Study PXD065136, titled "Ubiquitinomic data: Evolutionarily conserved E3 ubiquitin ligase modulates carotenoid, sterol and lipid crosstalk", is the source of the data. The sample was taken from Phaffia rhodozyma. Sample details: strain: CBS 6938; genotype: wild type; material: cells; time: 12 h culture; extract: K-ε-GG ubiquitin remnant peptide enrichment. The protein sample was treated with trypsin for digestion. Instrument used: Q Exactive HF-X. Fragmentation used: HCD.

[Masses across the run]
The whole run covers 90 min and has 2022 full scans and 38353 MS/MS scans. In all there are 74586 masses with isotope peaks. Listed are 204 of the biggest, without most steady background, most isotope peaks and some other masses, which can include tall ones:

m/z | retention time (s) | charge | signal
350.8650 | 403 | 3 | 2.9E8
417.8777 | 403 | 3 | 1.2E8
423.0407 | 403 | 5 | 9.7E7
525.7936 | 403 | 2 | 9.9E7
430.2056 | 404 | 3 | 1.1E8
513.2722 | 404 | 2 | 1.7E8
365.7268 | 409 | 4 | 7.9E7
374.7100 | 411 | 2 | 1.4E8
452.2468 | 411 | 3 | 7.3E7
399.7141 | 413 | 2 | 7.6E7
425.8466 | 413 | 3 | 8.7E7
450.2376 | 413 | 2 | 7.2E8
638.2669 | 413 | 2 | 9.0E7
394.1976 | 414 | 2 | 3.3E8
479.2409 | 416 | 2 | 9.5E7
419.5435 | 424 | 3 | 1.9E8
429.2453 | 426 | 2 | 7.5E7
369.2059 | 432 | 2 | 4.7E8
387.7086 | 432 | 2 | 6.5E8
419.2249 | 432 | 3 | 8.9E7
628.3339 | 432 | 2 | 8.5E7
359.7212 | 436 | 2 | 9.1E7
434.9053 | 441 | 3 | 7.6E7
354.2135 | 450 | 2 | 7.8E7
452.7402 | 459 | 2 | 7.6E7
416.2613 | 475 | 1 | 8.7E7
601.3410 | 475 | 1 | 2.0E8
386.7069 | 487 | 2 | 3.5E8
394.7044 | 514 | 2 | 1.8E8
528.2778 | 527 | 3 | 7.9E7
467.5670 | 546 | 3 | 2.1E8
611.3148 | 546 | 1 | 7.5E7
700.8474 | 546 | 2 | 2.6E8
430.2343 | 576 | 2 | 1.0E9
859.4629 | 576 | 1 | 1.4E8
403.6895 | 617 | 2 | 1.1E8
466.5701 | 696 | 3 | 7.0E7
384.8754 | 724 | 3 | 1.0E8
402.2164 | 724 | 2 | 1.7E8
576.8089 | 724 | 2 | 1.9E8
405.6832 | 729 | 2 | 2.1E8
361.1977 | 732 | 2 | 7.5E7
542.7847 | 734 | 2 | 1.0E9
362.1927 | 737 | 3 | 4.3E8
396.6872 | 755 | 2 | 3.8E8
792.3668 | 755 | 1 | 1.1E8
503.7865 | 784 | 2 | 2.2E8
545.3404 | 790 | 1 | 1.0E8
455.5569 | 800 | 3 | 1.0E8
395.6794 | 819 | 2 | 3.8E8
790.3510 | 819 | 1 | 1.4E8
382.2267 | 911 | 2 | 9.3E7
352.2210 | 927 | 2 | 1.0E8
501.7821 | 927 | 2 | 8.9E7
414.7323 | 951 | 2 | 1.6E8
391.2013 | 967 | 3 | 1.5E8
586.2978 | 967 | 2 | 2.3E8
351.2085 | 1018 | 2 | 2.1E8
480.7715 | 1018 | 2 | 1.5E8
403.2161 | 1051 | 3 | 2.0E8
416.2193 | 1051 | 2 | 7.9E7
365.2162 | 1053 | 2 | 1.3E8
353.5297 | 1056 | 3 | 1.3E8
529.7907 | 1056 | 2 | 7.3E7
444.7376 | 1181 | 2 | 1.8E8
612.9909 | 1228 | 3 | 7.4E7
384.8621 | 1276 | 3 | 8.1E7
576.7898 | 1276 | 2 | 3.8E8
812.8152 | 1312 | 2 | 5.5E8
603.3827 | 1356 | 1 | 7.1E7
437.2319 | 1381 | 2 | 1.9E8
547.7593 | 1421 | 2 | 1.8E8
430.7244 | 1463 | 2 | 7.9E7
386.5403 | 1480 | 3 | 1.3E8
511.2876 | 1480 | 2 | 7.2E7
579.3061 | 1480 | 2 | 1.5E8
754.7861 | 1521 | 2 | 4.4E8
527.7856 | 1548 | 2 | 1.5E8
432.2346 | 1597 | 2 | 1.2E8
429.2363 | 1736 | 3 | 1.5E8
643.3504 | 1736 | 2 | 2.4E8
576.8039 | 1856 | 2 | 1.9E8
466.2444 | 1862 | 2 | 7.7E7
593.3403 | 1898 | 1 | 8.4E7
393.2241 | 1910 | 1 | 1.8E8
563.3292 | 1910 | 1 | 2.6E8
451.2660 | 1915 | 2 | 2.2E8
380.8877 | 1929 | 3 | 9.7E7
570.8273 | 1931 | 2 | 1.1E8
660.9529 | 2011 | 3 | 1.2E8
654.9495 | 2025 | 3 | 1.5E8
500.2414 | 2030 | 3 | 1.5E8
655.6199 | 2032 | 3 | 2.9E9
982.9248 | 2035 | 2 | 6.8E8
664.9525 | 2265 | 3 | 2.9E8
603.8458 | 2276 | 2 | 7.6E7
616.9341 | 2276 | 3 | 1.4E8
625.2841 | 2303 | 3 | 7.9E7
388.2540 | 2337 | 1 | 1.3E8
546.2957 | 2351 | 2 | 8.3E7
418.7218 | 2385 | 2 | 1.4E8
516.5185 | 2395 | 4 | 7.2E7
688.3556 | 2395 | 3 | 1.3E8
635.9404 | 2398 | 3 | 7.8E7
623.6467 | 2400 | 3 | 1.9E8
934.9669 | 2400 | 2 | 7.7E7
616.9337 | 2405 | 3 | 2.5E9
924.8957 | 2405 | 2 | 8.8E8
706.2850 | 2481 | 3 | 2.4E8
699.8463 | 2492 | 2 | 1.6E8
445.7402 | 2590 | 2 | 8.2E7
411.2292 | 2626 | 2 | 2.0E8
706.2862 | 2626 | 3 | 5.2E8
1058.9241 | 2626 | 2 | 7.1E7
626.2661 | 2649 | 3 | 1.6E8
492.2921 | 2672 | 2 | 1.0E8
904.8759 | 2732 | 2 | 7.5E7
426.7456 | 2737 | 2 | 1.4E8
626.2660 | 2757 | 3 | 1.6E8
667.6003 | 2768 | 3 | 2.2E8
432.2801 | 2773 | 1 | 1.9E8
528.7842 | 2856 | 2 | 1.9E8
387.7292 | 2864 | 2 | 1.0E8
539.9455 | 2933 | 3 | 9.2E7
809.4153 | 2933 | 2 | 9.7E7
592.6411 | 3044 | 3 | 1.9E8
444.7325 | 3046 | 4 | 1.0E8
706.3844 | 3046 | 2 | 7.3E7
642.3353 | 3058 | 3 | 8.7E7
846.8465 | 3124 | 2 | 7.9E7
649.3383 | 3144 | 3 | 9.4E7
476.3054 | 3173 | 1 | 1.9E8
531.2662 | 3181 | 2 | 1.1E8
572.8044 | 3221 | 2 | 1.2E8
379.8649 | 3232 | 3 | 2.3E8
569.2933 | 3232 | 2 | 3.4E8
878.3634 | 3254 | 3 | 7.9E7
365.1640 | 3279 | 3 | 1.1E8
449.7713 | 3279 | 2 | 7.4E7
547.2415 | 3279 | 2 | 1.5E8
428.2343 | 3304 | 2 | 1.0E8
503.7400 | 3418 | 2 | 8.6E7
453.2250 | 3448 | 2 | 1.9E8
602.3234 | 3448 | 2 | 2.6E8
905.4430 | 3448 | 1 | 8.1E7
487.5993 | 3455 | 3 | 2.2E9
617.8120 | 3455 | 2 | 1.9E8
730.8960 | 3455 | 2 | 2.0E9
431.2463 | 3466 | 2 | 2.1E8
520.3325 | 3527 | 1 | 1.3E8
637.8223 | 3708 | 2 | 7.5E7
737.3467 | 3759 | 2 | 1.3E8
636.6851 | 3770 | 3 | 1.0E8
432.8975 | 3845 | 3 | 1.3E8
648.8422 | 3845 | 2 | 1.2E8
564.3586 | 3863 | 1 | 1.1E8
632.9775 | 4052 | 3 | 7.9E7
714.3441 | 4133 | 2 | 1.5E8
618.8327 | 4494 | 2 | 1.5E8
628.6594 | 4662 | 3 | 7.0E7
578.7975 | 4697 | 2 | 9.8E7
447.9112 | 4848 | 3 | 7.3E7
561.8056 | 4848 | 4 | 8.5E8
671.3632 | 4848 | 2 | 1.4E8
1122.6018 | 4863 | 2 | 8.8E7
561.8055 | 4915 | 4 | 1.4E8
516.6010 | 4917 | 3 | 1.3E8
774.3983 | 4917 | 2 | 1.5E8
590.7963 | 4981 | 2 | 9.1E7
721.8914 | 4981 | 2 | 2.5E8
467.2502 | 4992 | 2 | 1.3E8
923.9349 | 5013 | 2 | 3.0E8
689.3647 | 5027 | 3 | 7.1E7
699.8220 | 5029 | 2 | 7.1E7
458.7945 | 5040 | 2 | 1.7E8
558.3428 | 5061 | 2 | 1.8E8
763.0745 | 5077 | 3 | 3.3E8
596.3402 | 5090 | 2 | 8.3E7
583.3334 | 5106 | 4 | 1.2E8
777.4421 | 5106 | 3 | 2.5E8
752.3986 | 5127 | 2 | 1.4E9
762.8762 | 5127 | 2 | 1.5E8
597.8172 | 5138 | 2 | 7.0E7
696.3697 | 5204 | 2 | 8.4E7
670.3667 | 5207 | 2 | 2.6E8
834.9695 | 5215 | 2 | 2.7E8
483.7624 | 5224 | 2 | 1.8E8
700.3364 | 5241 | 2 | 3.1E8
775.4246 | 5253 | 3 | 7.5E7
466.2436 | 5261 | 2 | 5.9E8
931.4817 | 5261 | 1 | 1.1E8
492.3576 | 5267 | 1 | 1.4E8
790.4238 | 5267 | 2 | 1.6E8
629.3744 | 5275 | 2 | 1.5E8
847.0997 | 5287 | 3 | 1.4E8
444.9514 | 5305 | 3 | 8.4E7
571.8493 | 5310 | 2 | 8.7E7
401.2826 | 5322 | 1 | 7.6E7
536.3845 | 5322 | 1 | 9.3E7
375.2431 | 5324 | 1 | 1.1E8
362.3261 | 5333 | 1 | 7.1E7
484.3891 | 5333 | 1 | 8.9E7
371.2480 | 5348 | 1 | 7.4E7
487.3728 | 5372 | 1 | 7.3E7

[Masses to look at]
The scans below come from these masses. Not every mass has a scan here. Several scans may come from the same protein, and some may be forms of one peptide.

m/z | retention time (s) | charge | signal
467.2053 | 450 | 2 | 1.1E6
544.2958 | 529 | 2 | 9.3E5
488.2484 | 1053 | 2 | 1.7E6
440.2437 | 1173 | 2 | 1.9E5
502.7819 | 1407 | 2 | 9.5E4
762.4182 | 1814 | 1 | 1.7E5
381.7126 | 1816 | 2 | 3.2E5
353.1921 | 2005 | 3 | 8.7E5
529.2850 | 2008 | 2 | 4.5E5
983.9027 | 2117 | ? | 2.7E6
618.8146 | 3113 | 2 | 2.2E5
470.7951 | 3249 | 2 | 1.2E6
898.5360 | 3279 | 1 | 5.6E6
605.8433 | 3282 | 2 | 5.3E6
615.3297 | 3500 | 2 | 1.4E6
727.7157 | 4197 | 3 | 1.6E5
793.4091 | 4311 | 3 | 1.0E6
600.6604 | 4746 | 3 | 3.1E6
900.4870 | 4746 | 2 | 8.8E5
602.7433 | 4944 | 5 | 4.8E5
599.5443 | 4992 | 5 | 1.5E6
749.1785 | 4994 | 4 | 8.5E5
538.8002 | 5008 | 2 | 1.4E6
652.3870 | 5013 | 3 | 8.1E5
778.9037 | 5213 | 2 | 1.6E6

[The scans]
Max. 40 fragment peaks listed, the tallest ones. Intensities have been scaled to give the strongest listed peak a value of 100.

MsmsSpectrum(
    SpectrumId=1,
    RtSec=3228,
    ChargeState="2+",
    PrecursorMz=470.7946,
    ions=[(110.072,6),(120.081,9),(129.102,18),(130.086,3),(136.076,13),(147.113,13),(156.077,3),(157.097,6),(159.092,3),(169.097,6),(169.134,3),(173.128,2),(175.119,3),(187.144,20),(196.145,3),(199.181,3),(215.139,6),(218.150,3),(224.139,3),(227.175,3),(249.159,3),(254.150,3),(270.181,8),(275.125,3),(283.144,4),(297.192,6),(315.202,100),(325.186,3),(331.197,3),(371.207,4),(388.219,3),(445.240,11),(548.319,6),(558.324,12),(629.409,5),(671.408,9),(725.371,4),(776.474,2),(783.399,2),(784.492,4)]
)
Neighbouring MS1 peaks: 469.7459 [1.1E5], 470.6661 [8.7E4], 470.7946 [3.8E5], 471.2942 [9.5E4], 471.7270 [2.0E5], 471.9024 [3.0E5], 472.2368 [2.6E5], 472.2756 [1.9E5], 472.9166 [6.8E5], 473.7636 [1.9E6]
Assignments: a2+ 129.102, y1+ 147.113, y6+ 558.324, y5+ 445.240, y7+ 671.408, b3+ 270.181, b2+ 157.097, y8+ 784.492, y3+ 331.197, y1-NH3+ 130.086, internal-IGGP 325.186, y4+ 388.219
ID: GVILIGGPSK (prob. 99%)
Source protein: mannose-1-phosphate guanylyltransferase (A0A0F7SLT4, Phaffia rhodozyma)

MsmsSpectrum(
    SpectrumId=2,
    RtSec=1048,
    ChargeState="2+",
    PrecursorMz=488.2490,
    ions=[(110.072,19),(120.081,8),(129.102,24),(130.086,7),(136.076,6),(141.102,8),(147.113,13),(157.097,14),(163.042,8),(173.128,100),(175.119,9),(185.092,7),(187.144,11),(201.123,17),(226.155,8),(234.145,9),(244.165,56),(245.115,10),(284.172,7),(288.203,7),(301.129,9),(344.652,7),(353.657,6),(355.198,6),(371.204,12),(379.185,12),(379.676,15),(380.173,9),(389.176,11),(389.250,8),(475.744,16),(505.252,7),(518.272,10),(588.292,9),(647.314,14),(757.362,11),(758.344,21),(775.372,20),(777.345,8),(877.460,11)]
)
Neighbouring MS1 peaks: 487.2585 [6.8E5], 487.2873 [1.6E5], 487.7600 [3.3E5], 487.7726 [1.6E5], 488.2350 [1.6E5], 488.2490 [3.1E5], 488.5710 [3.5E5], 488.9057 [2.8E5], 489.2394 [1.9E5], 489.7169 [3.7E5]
Assignments: a2+ 173.128, y1-H2O+ 129.102, y6-NH3+ 758.344, y6+ 775.372, imm(H) 110.072, b2+ 201.123, y6-NH3++ 379.676, y5+ 647.314, y1+ 147.113, y3+ 371.204, y6-H2O++ 379.185, y6-H2O+ 757.362, y4+ 518.272, y2+ 234.145, imm(F) 120.081, y1-NH3+ 130.086
ID: SLQEFHSK (prob. 99%)
Source protein: mannose-1-phosphate guanylyltransferase (A0A0F7SLT4, Phaffia rhodozyma)

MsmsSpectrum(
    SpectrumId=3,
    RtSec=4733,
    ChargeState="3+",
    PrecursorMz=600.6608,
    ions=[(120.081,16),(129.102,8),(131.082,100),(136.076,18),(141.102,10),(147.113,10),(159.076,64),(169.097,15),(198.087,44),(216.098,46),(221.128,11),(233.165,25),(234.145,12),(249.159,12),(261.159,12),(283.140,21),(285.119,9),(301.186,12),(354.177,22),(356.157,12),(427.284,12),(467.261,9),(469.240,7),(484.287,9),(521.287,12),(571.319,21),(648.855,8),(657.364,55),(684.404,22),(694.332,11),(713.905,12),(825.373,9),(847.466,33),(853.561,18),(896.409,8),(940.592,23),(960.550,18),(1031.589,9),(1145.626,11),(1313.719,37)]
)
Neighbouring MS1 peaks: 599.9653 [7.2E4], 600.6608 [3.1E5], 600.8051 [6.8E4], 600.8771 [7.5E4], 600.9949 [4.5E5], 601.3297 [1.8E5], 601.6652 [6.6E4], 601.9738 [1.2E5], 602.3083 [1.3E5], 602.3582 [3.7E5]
Assignments: a2+ 131.082, b2+ 159.076, y12++ 657.364, b3+ 216.098, b3-H2O+ 198.087, y12+ 1313.719, y7+ 847.466, y6+ 684.404, internal-PANA 354.177, y5+ 571.319, internal-PAN 283.140, y8+ 960.550, imm(Y) 136.076, internal-PA 169.097, y2+ 234.145, b5-H2O+ 356.157, y13++ 713.905, y10+ 1145.626, y1+ 147.113, internal-PA-CO 141.102, y4+ 484.287, b4-H2O+ 285.119, y4-NH3+ 467.261, y9+ 1031.589, y1-H2O+ 129.102, y12-NH3++ 648.855, b6-H2O+ 469.240
ID: SAGSALPANALYLSHLSK (prob. 99%)
Source protein: mannose-1-phosphate guanylyltransferase (A0A0F7SLT4, Phaffia rhodozyma)

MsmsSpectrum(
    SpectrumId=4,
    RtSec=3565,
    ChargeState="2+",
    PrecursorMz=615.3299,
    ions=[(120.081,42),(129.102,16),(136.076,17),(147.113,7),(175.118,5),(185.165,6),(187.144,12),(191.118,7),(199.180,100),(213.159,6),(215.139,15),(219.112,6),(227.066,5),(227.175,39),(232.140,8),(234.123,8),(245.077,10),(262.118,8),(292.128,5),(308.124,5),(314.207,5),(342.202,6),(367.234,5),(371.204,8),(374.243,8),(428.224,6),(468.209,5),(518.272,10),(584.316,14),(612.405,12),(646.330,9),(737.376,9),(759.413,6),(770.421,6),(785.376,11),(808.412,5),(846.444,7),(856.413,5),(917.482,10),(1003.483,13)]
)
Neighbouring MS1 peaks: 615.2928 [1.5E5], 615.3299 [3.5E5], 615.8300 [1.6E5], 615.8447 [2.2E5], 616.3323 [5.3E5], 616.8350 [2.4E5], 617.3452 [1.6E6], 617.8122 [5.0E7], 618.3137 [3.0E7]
Assignments: a2+ 199.180, b2+ 227.175, y1-H2O+ 129.102, y9+ 1003.483, y4+ 374.243, y1+ 147.113, b3+ 342.202, b7+ 856.413, a3+ 314.207
ID: LLDQAWEAVGK (prob. 55%)
Source protein: tRNA-dihydrouridine(16/17) synthase [NAD(P)(+)] (A0A0F7SJS1, Phaffia rhodozyma), if the peptide is right

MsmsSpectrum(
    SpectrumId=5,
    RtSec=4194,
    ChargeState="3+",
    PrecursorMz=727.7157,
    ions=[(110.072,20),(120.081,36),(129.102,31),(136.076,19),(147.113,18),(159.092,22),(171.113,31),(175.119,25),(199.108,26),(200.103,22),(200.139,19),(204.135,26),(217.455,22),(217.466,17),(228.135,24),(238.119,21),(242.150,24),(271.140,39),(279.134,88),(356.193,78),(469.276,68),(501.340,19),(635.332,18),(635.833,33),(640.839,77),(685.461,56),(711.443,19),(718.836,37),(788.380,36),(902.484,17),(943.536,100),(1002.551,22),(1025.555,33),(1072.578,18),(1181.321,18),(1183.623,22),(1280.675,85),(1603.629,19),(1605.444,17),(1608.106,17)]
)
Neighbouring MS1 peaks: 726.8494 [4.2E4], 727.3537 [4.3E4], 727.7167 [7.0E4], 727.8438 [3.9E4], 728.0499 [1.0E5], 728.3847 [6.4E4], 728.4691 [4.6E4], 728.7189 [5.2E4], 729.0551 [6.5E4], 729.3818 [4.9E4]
Assignments: nothing assigned
ID: no reliable match

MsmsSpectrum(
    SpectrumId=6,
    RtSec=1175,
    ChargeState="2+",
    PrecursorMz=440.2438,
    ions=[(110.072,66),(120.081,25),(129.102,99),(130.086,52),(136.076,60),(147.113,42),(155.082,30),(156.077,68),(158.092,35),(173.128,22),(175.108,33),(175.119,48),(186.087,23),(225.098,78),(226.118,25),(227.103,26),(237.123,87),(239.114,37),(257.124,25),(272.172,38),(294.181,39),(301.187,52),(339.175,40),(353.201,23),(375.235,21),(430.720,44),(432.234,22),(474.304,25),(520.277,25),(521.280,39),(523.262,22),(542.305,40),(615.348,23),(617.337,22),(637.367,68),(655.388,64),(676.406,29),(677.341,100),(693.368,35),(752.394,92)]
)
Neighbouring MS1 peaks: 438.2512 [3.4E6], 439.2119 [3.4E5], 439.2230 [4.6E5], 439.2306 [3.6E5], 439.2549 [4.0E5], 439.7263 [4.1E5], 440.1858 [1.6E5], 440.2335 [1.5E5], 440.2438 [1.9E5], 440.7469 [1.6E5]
Assignments: b2+ 225.098, imm(H) 110.072, y6+ 655.388, y1+ 175.119, y5+ 542.305, y1-NH3+ 158.092
ID: SHLNVPGR (prob. 90%)
Source protein: Dbl homology (DH) domain (A0A0F7SGS2, Phaffia rhodozyma)

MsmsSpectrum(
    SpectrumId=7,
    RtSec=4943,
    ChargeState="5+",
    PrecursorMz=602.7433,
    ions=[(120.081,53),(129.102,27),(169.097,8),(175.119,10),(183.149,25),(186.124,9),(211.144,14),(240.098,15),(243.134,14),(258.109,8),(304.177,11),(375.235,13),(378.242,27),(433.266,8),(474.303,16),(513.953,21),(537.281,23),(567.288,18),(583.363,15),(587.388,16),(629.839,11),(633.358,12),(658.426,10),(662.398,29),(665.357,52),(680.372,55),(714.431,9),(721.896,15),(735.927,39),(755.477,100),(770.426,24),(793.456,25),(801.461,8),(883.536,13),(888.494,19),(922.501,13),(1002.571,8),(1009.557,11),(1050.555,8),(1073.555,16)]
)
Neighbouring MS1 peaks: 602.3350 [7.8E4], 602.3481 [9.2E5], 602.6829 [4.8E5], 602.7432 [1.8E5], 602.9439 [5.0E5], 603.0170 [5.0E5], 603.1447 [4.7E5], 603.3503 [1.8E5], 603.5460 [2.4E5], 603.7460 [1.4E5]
Assignments: imm(F) 120.081, y11++ 665.357, b13++ 735.927, b12++ 662.398, internal-PL-CO 183.149, y13++ 770.426, y8++ 537.281, y13+++ 513.953, b8+ 888.494, y8+ 1073.555, y12++ 721.896, internal-PKPLF 583.363, internal-PL 211.144, y11-CH4SO++ 633.358, b2+ 304.177, y8-CH4SO+ 1009.557, y10++ 629.839, y1+ 175.119, internal-GK 186.124, b6+ 714.431, b7+ 801.461
ID: FRPLSLSSPKPLFPIAGKPM(ox)IYHQIR (prob. 90%)
Source protein: mannose-1-phosphate guanylyltransferase (A0A0F7SLT4, Phaffia rhodozyma)
Probably co-isolated: THGASLLLEQPALVVTR, 3+, precursor 602.35. Ions: y3+ 375.235, y4+ 474.303, b6+ 567.288, y5+ 587.388, y6+ 658.426, b7+ 680.372, y7+ 755.477, b8+ 793.456, y8+ 883.536, b9+ 922.501, b10+ 1050.555

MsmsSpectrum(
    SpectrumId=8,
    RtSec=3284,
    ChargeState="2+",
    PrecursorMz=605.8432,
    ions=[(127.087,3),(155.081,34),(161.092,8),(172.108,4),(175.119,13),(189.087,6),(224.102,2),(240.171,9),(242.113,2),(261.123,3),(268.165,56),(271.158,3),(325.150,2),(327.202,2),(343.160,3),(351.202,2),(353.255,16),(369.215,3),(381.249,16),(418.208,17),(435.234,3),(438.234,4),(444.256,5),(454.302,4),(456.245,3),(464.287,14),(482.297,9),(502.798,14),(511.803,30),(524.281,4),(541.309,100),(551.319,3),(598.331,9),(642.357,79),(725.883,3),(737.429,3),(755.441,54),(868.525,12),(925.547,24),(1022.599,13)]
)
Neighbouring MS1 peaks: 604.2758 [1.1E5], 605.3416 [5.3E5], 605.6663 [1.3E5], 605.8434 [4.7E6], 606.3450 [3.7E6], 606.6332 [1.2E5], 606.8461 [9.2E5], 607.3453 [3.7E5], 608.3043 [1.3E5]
Assignments: y5+ 541.309, y6+ 642.357, internal-PGL 268.165, y7+ 755.441, internal-PG 155.081, y10++ 511.803, y9+ 925.547, internal-PGLL 381.249, y10-H2O++ 502.798, y10+ 1022.599, y1+ 175.119, y8+ 868.525, internal-PGLLT 482.297, a2+ 161.092, b2+ 189.087, y4+ 444.256, b5-H2O+ 438.234, y5-NH3+ 524.281, y7-H2O+ 737.429, b4+ 343.160, y7-H2O++ 369.215, b5+ 456.245, internal-PG-CO 127.087, b6-H2O+ 551.319, internal-SPG 242.113, b4-H2O+ 325.150, internal-SPG-H2O 224.102
ID: TSPGLLTPPTAR (prob. 99%)
Source protein: mannose-1-phosphate guanylyltransferase (A0A0F7SLT4, Phaffia rhodozyma)

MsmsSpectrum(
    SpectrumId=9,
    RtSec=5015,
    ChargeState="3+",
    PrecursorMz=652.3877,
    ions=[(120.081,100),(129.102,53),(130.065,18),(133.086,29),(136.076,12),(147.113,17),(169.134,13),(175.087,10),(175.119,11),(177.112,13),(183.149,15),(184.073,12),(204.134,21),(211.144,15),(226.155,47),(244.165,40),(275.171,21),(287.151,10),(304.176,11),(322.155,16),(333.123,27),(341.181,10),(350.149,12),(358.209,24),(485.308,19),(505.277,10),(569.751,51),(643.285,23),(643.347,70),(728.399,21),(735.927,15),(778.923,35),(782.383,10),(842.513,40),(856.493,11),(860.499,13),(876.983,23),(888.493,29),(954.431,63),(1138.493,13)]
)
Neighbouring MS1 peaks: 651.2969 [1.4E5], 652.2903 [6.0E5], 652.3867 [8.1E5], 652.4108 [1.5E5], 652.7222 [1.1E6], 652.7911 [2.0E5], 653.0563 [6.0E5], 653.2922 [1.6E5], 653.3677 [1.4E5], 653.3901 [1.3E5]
Relative to scan 7, this peptide measures about 1054.54 Da lighter. Shared peaks include scan 7's b2+, b8+ and b13++.
Assignments: imm(F) 120.081, y1-H2O+ 129.102, y8+ 842.513, b8+ 888.493, y2+ 204.134, y3+ 275.171, y5+ 485.308, y1+ 147.113, b13++ 735.927, a8+ 860.499, b2+ 304.176, b2-NH3+ 287.151
ID: FRPLSLSSPKPLFPIAGK (prob. 90%)
Source protein: mannose-1-phosphate guanylyltransferase (A0A0F7SLT4, Phaffia rhodozyma)

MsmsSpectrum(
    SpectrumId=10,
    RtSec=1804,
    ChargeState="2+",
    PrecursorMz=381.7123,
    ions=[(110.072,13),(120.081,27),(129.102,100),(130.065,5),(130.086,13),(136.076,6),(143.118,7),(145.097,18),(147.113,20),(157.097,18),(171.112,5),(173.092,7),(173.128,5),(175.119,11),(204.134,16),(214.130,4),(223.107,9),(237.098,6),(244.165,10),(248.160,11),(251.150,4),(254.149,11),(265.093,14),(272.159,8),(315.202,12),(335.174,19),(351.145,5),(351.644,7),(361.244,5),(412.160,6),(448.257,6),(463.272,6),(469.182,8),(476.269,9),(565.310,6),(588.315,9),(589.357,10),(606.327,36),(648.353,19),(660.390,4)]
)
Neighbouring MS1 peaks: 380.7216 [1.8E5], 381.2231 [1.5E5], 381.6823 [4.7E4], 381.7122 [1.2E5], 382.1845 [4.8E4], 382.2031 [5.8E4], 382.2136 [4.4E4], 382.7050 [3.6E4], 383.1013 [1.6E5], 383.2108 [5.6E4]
Assignments: a2+ 129.102, y6+ 606.327, y1+ 147.113, y3+ 335.174, b2+ 157.097, y2+ 204.134, y1-NH3+ 130.086, internal-GTI-H2O 254.149, y6-H2O+ 588.315, internal-GTI 272.159, y4+ 448.257
ID: GVGTIMGK (prob. 95%)
Source protein: mannose-1-phosphate guanylyltransferase (A0A0F7SLT4, Phaffia rhodozyma)

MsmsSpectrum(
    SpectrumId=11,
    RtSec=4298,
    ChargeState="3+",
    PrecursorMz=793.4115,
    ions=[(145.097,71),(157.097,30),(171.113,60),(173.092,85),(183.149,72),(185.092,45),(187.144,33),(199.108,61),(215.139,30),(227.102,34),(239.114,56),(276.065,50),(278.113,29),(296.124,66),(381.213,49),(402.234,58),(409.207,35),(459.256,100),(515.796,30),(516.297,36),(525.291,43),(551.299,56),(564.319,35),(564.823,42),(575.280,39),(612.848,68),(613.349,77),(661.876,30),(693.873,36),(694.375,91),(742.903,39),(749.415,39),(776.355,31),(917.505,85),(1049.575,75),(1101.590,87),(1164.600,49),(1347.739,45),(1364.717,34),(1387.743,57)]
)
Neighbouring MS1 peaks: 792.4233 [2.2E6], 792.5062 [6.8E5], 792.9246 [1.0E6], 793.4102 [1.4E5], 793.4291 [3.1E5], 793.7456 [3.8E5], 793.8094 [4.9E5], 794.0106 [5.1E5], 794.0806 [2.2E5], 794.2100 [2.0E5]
Assignments: b2+ 173.092, y10+ 1049.575, a2+ 145.097, y4+ 402.234, y11+ 1164.600, y10++ 525.291, y13+ 1364.717
ID: TASSPEITGAVSIDPTAQIHPSAK (prob. 60%)
Source protein: mannose-1-phosphate guanylyltransferase (A0A0F7SLT4, Phaffia rhodozyma), if the peptide is right

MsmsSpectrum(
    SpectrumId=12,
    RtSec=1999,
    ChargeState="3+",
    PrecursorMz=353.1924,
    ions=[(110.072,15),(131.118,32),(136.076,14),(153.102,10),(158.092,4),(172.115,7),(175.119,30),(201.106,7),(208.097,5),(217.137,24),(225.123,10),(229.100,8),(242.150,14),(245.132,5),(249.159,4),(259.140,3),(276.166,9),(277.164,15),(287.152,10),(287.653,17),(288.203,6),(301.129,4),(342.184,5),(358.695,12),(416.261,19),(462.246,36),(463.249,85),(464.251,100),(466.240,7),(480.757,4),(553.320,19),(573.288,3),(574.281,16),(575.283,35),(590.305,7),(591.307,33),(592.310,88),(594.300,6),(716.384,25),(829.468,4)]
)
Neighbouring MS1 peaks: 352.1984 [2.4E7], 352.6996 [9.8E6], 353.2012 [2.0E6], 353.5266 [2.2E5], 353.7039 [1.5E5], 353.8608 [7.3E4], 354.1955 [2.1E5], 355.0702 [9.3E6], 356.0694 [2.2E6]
Assignments: y1+ 175.119, y5+ 716.384, y4+ 553.320, y3+ 416.261, y4++ 277.164, imm(H) 110.072, imm(Y) 136.076, y5++ 358.695, b2+ 229.100, a2+ 201.106, y2+ 288.203, b3+ 342.184, y7++ 480.757, y1-NH3+ 158.092, y6+ 829.468
ID: PMIYHQIR (prob. 99%)
Source protein: mannose-1-phosphate guanylyltransferase (A0A0F7SLT4, Phaffia rhodozyma)

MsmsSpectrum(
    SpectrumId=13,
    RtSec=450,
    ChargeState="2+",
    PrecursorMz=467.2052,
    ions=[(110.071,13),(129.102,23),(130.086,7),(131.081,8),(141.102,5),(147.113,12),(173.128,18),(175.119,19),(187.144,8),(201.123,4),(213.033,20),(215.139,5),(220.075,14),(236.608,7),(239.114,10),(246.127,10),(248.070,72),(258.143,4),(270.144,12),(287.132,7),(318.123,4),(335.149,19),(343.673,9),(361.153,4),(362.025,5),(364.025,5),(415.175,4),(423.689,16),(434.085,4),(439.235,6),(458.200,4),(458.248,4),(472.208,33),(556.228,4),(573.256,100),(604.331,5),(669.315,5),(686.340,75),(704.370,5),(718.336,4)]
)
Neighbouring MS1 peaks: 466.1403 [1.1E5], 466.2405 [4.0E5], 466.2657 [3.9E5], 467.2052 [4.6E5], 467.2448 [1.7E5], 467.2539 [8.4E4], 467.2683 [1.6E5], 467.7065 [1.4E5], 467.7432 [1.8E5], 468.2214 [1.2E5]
Assignments: y4+ 573.256, y5+ 686.340, b2+ 248.070, y3+ 472.208, y1+ 175.119, y2+ 335.149, y6++ 423.689, a2+ 220.075, imm(H) 110.071, internal-TH 239.114, y5++ 343.673, internal-IT-CO 187.144, y4++ 287.132, internal-IT 215.139, y5-NH3+ 669.315, precursor-H2O++ 458.200, y6-NH3++ 415.175, b3+ 361.153, y4-NH3+ 556.228, y2-NH3+ 318.123
ID: SC(cam)ITHC(cam)R (prob. 99%)
Source protein: tRNA-dihydrouridine(16/17) synthase [NAD(P)(+)] (A0A0F7SJS1, Phaffia rhodozyma)

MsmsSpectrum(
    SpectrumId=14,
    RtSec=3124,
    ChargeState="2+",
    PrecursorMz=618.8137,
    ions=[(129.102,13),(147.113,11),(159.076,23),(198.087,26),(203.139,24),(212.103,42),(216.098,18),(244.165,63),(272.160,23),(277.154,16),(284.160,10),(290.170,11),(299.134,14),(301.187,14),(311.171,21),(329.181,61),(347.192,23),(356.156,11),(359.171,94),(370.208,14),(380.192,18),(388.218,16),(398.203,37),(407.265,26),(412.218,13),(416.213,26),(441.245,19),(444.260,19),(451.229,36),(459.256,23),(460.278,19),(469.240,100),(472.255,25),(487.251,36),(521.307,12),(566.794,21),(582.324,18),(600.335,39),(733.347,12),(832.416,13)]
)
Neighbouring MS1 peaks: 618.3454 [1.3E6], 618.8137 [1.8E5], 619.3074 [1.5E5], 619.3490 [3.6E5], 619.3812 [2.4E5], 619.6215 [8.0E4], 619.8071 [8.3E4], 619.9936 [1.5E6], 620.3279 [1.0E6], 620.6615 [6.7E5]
Assignments: y7+ 832.416, y6+ 733.347
ID: FGSIVVDQESR (prob. 60%)
Source protein: mannose-1-phosphate guanylyltransferase (A0A0F7SLT4, Phaffia rhodozyma), if the peptide is right

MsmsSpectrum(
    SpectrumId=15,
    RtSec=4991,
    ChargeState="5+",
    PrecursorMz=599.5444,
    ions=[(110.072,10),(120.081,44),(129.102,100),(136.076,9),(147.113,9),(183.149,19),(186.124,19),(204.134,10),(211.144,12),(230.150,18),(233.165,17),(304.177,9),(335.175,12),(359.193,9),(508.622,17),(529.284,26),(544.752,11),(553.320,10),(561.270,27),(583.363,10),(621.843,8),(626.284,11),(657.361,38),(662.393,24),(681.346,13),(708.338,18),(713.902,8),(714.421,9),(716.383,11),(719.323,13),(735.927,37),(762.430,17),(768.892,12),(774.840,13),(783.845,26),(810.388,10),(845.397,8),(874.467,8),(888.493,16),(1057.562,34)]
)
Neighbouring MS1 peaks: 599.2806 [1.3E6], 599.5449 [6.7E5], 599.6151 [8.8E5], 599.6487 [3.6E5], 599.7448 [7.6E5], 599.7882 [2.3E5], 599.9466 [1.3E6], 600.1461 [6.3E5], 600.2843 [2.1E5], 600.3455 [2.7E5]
Against scan 7, the neutral mass is about 15.99 Da lighter. Shared peaks include that scan's b2+, b8+, b12++ and b13++. Moved by the same mass, divided by the ion's charge: scan 7's y8+ to 1057.562, y8++ to 529.284, y10++ to 621.843, y11++ to 657.361, y12++ to 713.902.
Assignments: imm(F) 120.081, y11++ 657.361, b13++ 735.927, y8+ 1057.562, y8++ 529.284, b12++ 662.393, internal-GK 186.124, internal-PL-CO 183.149, y13++ 762.430, y13+++ 508.622, b8+ 888.493, internal-PL 211.144, y5+ 716.383, internal-PKPLF 583.363, imm(H) 110.072, y4+ 553.320, imm(Y) 136.076, b2+ 304.177, y12++ 713.902, y10++ 621.843
ID: FRPLSLSSPKPLFPIAGKPMIYHQIR (prob. 90%)
Source protein: mannose-1-phosphate guanylyltransferase (A0A0F7SLT4, Phaffia rhodozyma)

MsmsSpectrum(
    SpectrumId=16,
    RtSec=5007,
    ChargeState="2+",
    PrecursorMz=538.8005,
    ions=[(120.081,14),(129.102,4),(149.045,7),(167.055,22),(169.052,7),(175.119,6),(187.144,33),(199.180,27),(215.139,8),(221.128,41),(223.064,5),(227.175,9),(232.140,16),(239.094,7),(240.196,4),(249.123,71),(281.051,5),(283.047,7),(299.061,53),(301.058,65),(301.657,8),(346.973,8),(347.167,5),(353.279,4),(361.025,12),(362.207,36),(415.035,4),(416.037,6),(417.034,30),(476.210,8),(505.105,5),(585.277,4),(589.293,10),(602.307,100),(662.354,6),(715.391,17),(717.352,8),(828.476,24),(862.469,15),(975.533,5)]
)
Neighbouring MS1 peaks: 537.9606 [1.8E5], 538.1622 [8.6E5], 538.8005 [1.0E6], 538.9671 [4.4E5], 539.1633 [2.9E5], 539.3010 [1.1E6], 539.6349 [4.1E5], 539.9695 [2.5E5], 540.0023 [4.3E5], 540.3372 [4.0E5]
Assignments: y5+ 602.307, b2+ 249.123, a2+ 221.128, b3+ 362.207, internal-LI-CO 199.180, y7+ 828.476, y6+ 715.391, imm(F) 120.081, internal-LI 227.175, y5++ 301.657, y1+ 175.119, y5-NH3+ 585.277
ID: TFLIPIGC(cam)R (prob. 99%)
Source protein: Uncharacterized protein (A0A0F7SKI6, Phaffia rhodozyma)

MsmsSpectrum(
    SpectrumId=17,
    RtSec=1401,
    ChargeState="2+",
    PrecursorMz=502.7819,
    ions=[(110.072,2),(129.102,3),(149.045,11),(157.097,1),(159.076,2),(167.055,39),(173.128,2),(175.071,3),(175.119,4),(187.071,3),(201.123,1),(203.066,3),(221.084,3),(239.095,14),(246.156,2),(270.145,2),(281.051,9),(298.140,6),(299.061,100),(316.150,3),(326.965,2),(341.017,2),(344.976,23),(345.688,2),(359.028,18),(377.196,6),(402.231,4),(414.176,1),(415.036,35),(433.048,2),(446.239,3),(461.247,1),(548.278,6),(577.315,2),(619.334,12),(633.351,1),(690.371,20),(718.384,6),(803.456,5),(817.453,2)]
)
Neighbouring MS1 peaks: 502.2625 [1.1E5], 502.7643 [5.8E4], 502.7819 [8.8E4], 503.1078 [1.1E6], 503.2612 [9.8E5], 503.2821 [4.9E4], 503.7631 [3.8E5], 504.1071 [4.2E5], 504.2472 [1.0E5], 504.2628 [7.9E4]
Assignments: a2+ 129.102, y4+ 577.315, b2+ 157.097
ID: GVGTIMGK(gg)K (prob. 75%); or GVGTIMGKK(gg) (prob. 15%)
Source protein: mannose-1-phosphate guanylyltransferase (A0A0F7SLT4, Phaffia rhodozyma)

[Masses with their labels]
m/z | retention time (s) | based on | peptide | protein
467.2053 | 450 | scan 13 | SC(cam)ITHC(cam)R | tRNA-dihydrouridine(16/17) synthase [NAD(P)(+)] (A0A0F7SJS1)
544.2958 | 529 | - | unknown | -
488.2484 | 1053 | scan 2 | SLQEFHSK | mannose-1-phosphate guanylyltransferase (A0A0F7SLT4)
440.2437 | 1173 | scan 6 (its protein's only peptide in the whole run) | SHLNVPGR | Dbl homology (DH) domain (A0A0F7SGS2) (rests on one peptide)
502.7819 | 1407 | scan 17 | GVGTIMGK(gg)K (site uncertain) | mannose-1-phosphate guanylyltransferase (A0A0F7SLT4)
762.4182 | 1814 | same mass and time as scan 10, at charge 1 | GVGTIMGK | mannose-1-phosphate guanylyltransferase (A0A0F7SLT4)
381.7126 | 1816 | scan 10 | GVGTIMGK | mannose-1-phosphate guanylyltransferase (A0A0F7SLT4)
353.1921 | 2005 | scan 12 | PMIYHQIR | mannose-1-phosphate guanylyltransferase (A0A0F7SLT4)
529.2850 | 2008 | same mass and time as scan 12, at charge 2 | PMIYHQIR | mannose-1-phosphate guanylyltransferase (A0A0F7SLT4)
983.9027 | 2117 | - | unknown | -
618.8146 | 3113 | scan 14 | FGSIVVDQESR (uncertain) | mannose-1-phosphate guanylyltransferase (A0A0F7SLT4), if the peptide is right
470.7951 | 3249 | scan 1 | GVILIGGPSK | mannose-1-phosphate guanylyltransferase (A0A0F7SLT4)
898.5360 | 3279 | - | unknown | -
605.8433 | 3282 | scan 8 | TSPGLLTPPTAR | mannose-1-phosphate guanylyltransferase (A0A0F7SLT4)
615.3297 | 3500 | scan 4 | LLDQAWEAVGK (uncertain) | tRNA-dihydrouridine(16/17) synthase [NAD(P)(+)] (A0A0F7SJS1), if the peptide is right
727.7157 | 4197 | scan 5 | unknown | -
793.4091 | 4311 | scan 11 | TASSPEITGAVSIDPTAQIHPSAK (uncertain) | mannose-1-phosphate guanylyltransferase (A0A0F7SLT4), if the peptide is right
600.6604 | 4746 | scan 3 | SAGSALPANALYLSHLSK | mannose-1-phosphate guanylyltransferase (A0A0F7SLT4)
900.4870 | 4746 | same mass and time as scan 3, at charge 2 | SAGSALPANALYLSHLSK | mannose-1-phosphate guanylyltransferase (A0A0F7SLT4)
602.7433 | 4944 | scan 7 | FRPLSLSSPKPLFPIAGKPM(ox)IYHQIR | mannose-1-phosphate guanylyltransferase (A0A0F7SLT4)
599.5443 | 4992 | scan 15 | FRPLSLSSPKPLFPIAGKPMIYHQIR | mannose-1-phosphate guanylyltransferase (A0A0F7SLT4)
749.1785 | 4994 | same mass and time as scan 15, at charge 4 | FRPLSLSSPKPLFPIAGKPMIYHQIR | mannose-1-phosphate guanylyltransferase (A0A0F7SLT4)
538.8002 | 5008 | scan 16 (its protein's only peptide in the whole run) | TFLIPIGC(cam)R | Uncharacterized protein (A0A0F7SKI6) (rests on one peptide)
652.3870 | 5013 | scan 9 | FRPLSLSSPKPLFPIAGK | mannose-1-phosphate guanylyltransferase (A0A0F7SLT4)
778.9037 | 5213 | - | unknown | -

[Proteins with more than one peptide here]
- Scans 1, 2, 3, 7, 8, 9, 10, 12, 15 and 17: 9 peptides of mannose-1-phosphate guanylyltransferase (A0A0F7SLT4, Phaffia rhodozyma). These scans cover residues 8-17, 21-46, 129-136, 139-147 and 251-280 of its 409 residues. Scans 11 and 14 may belong here too.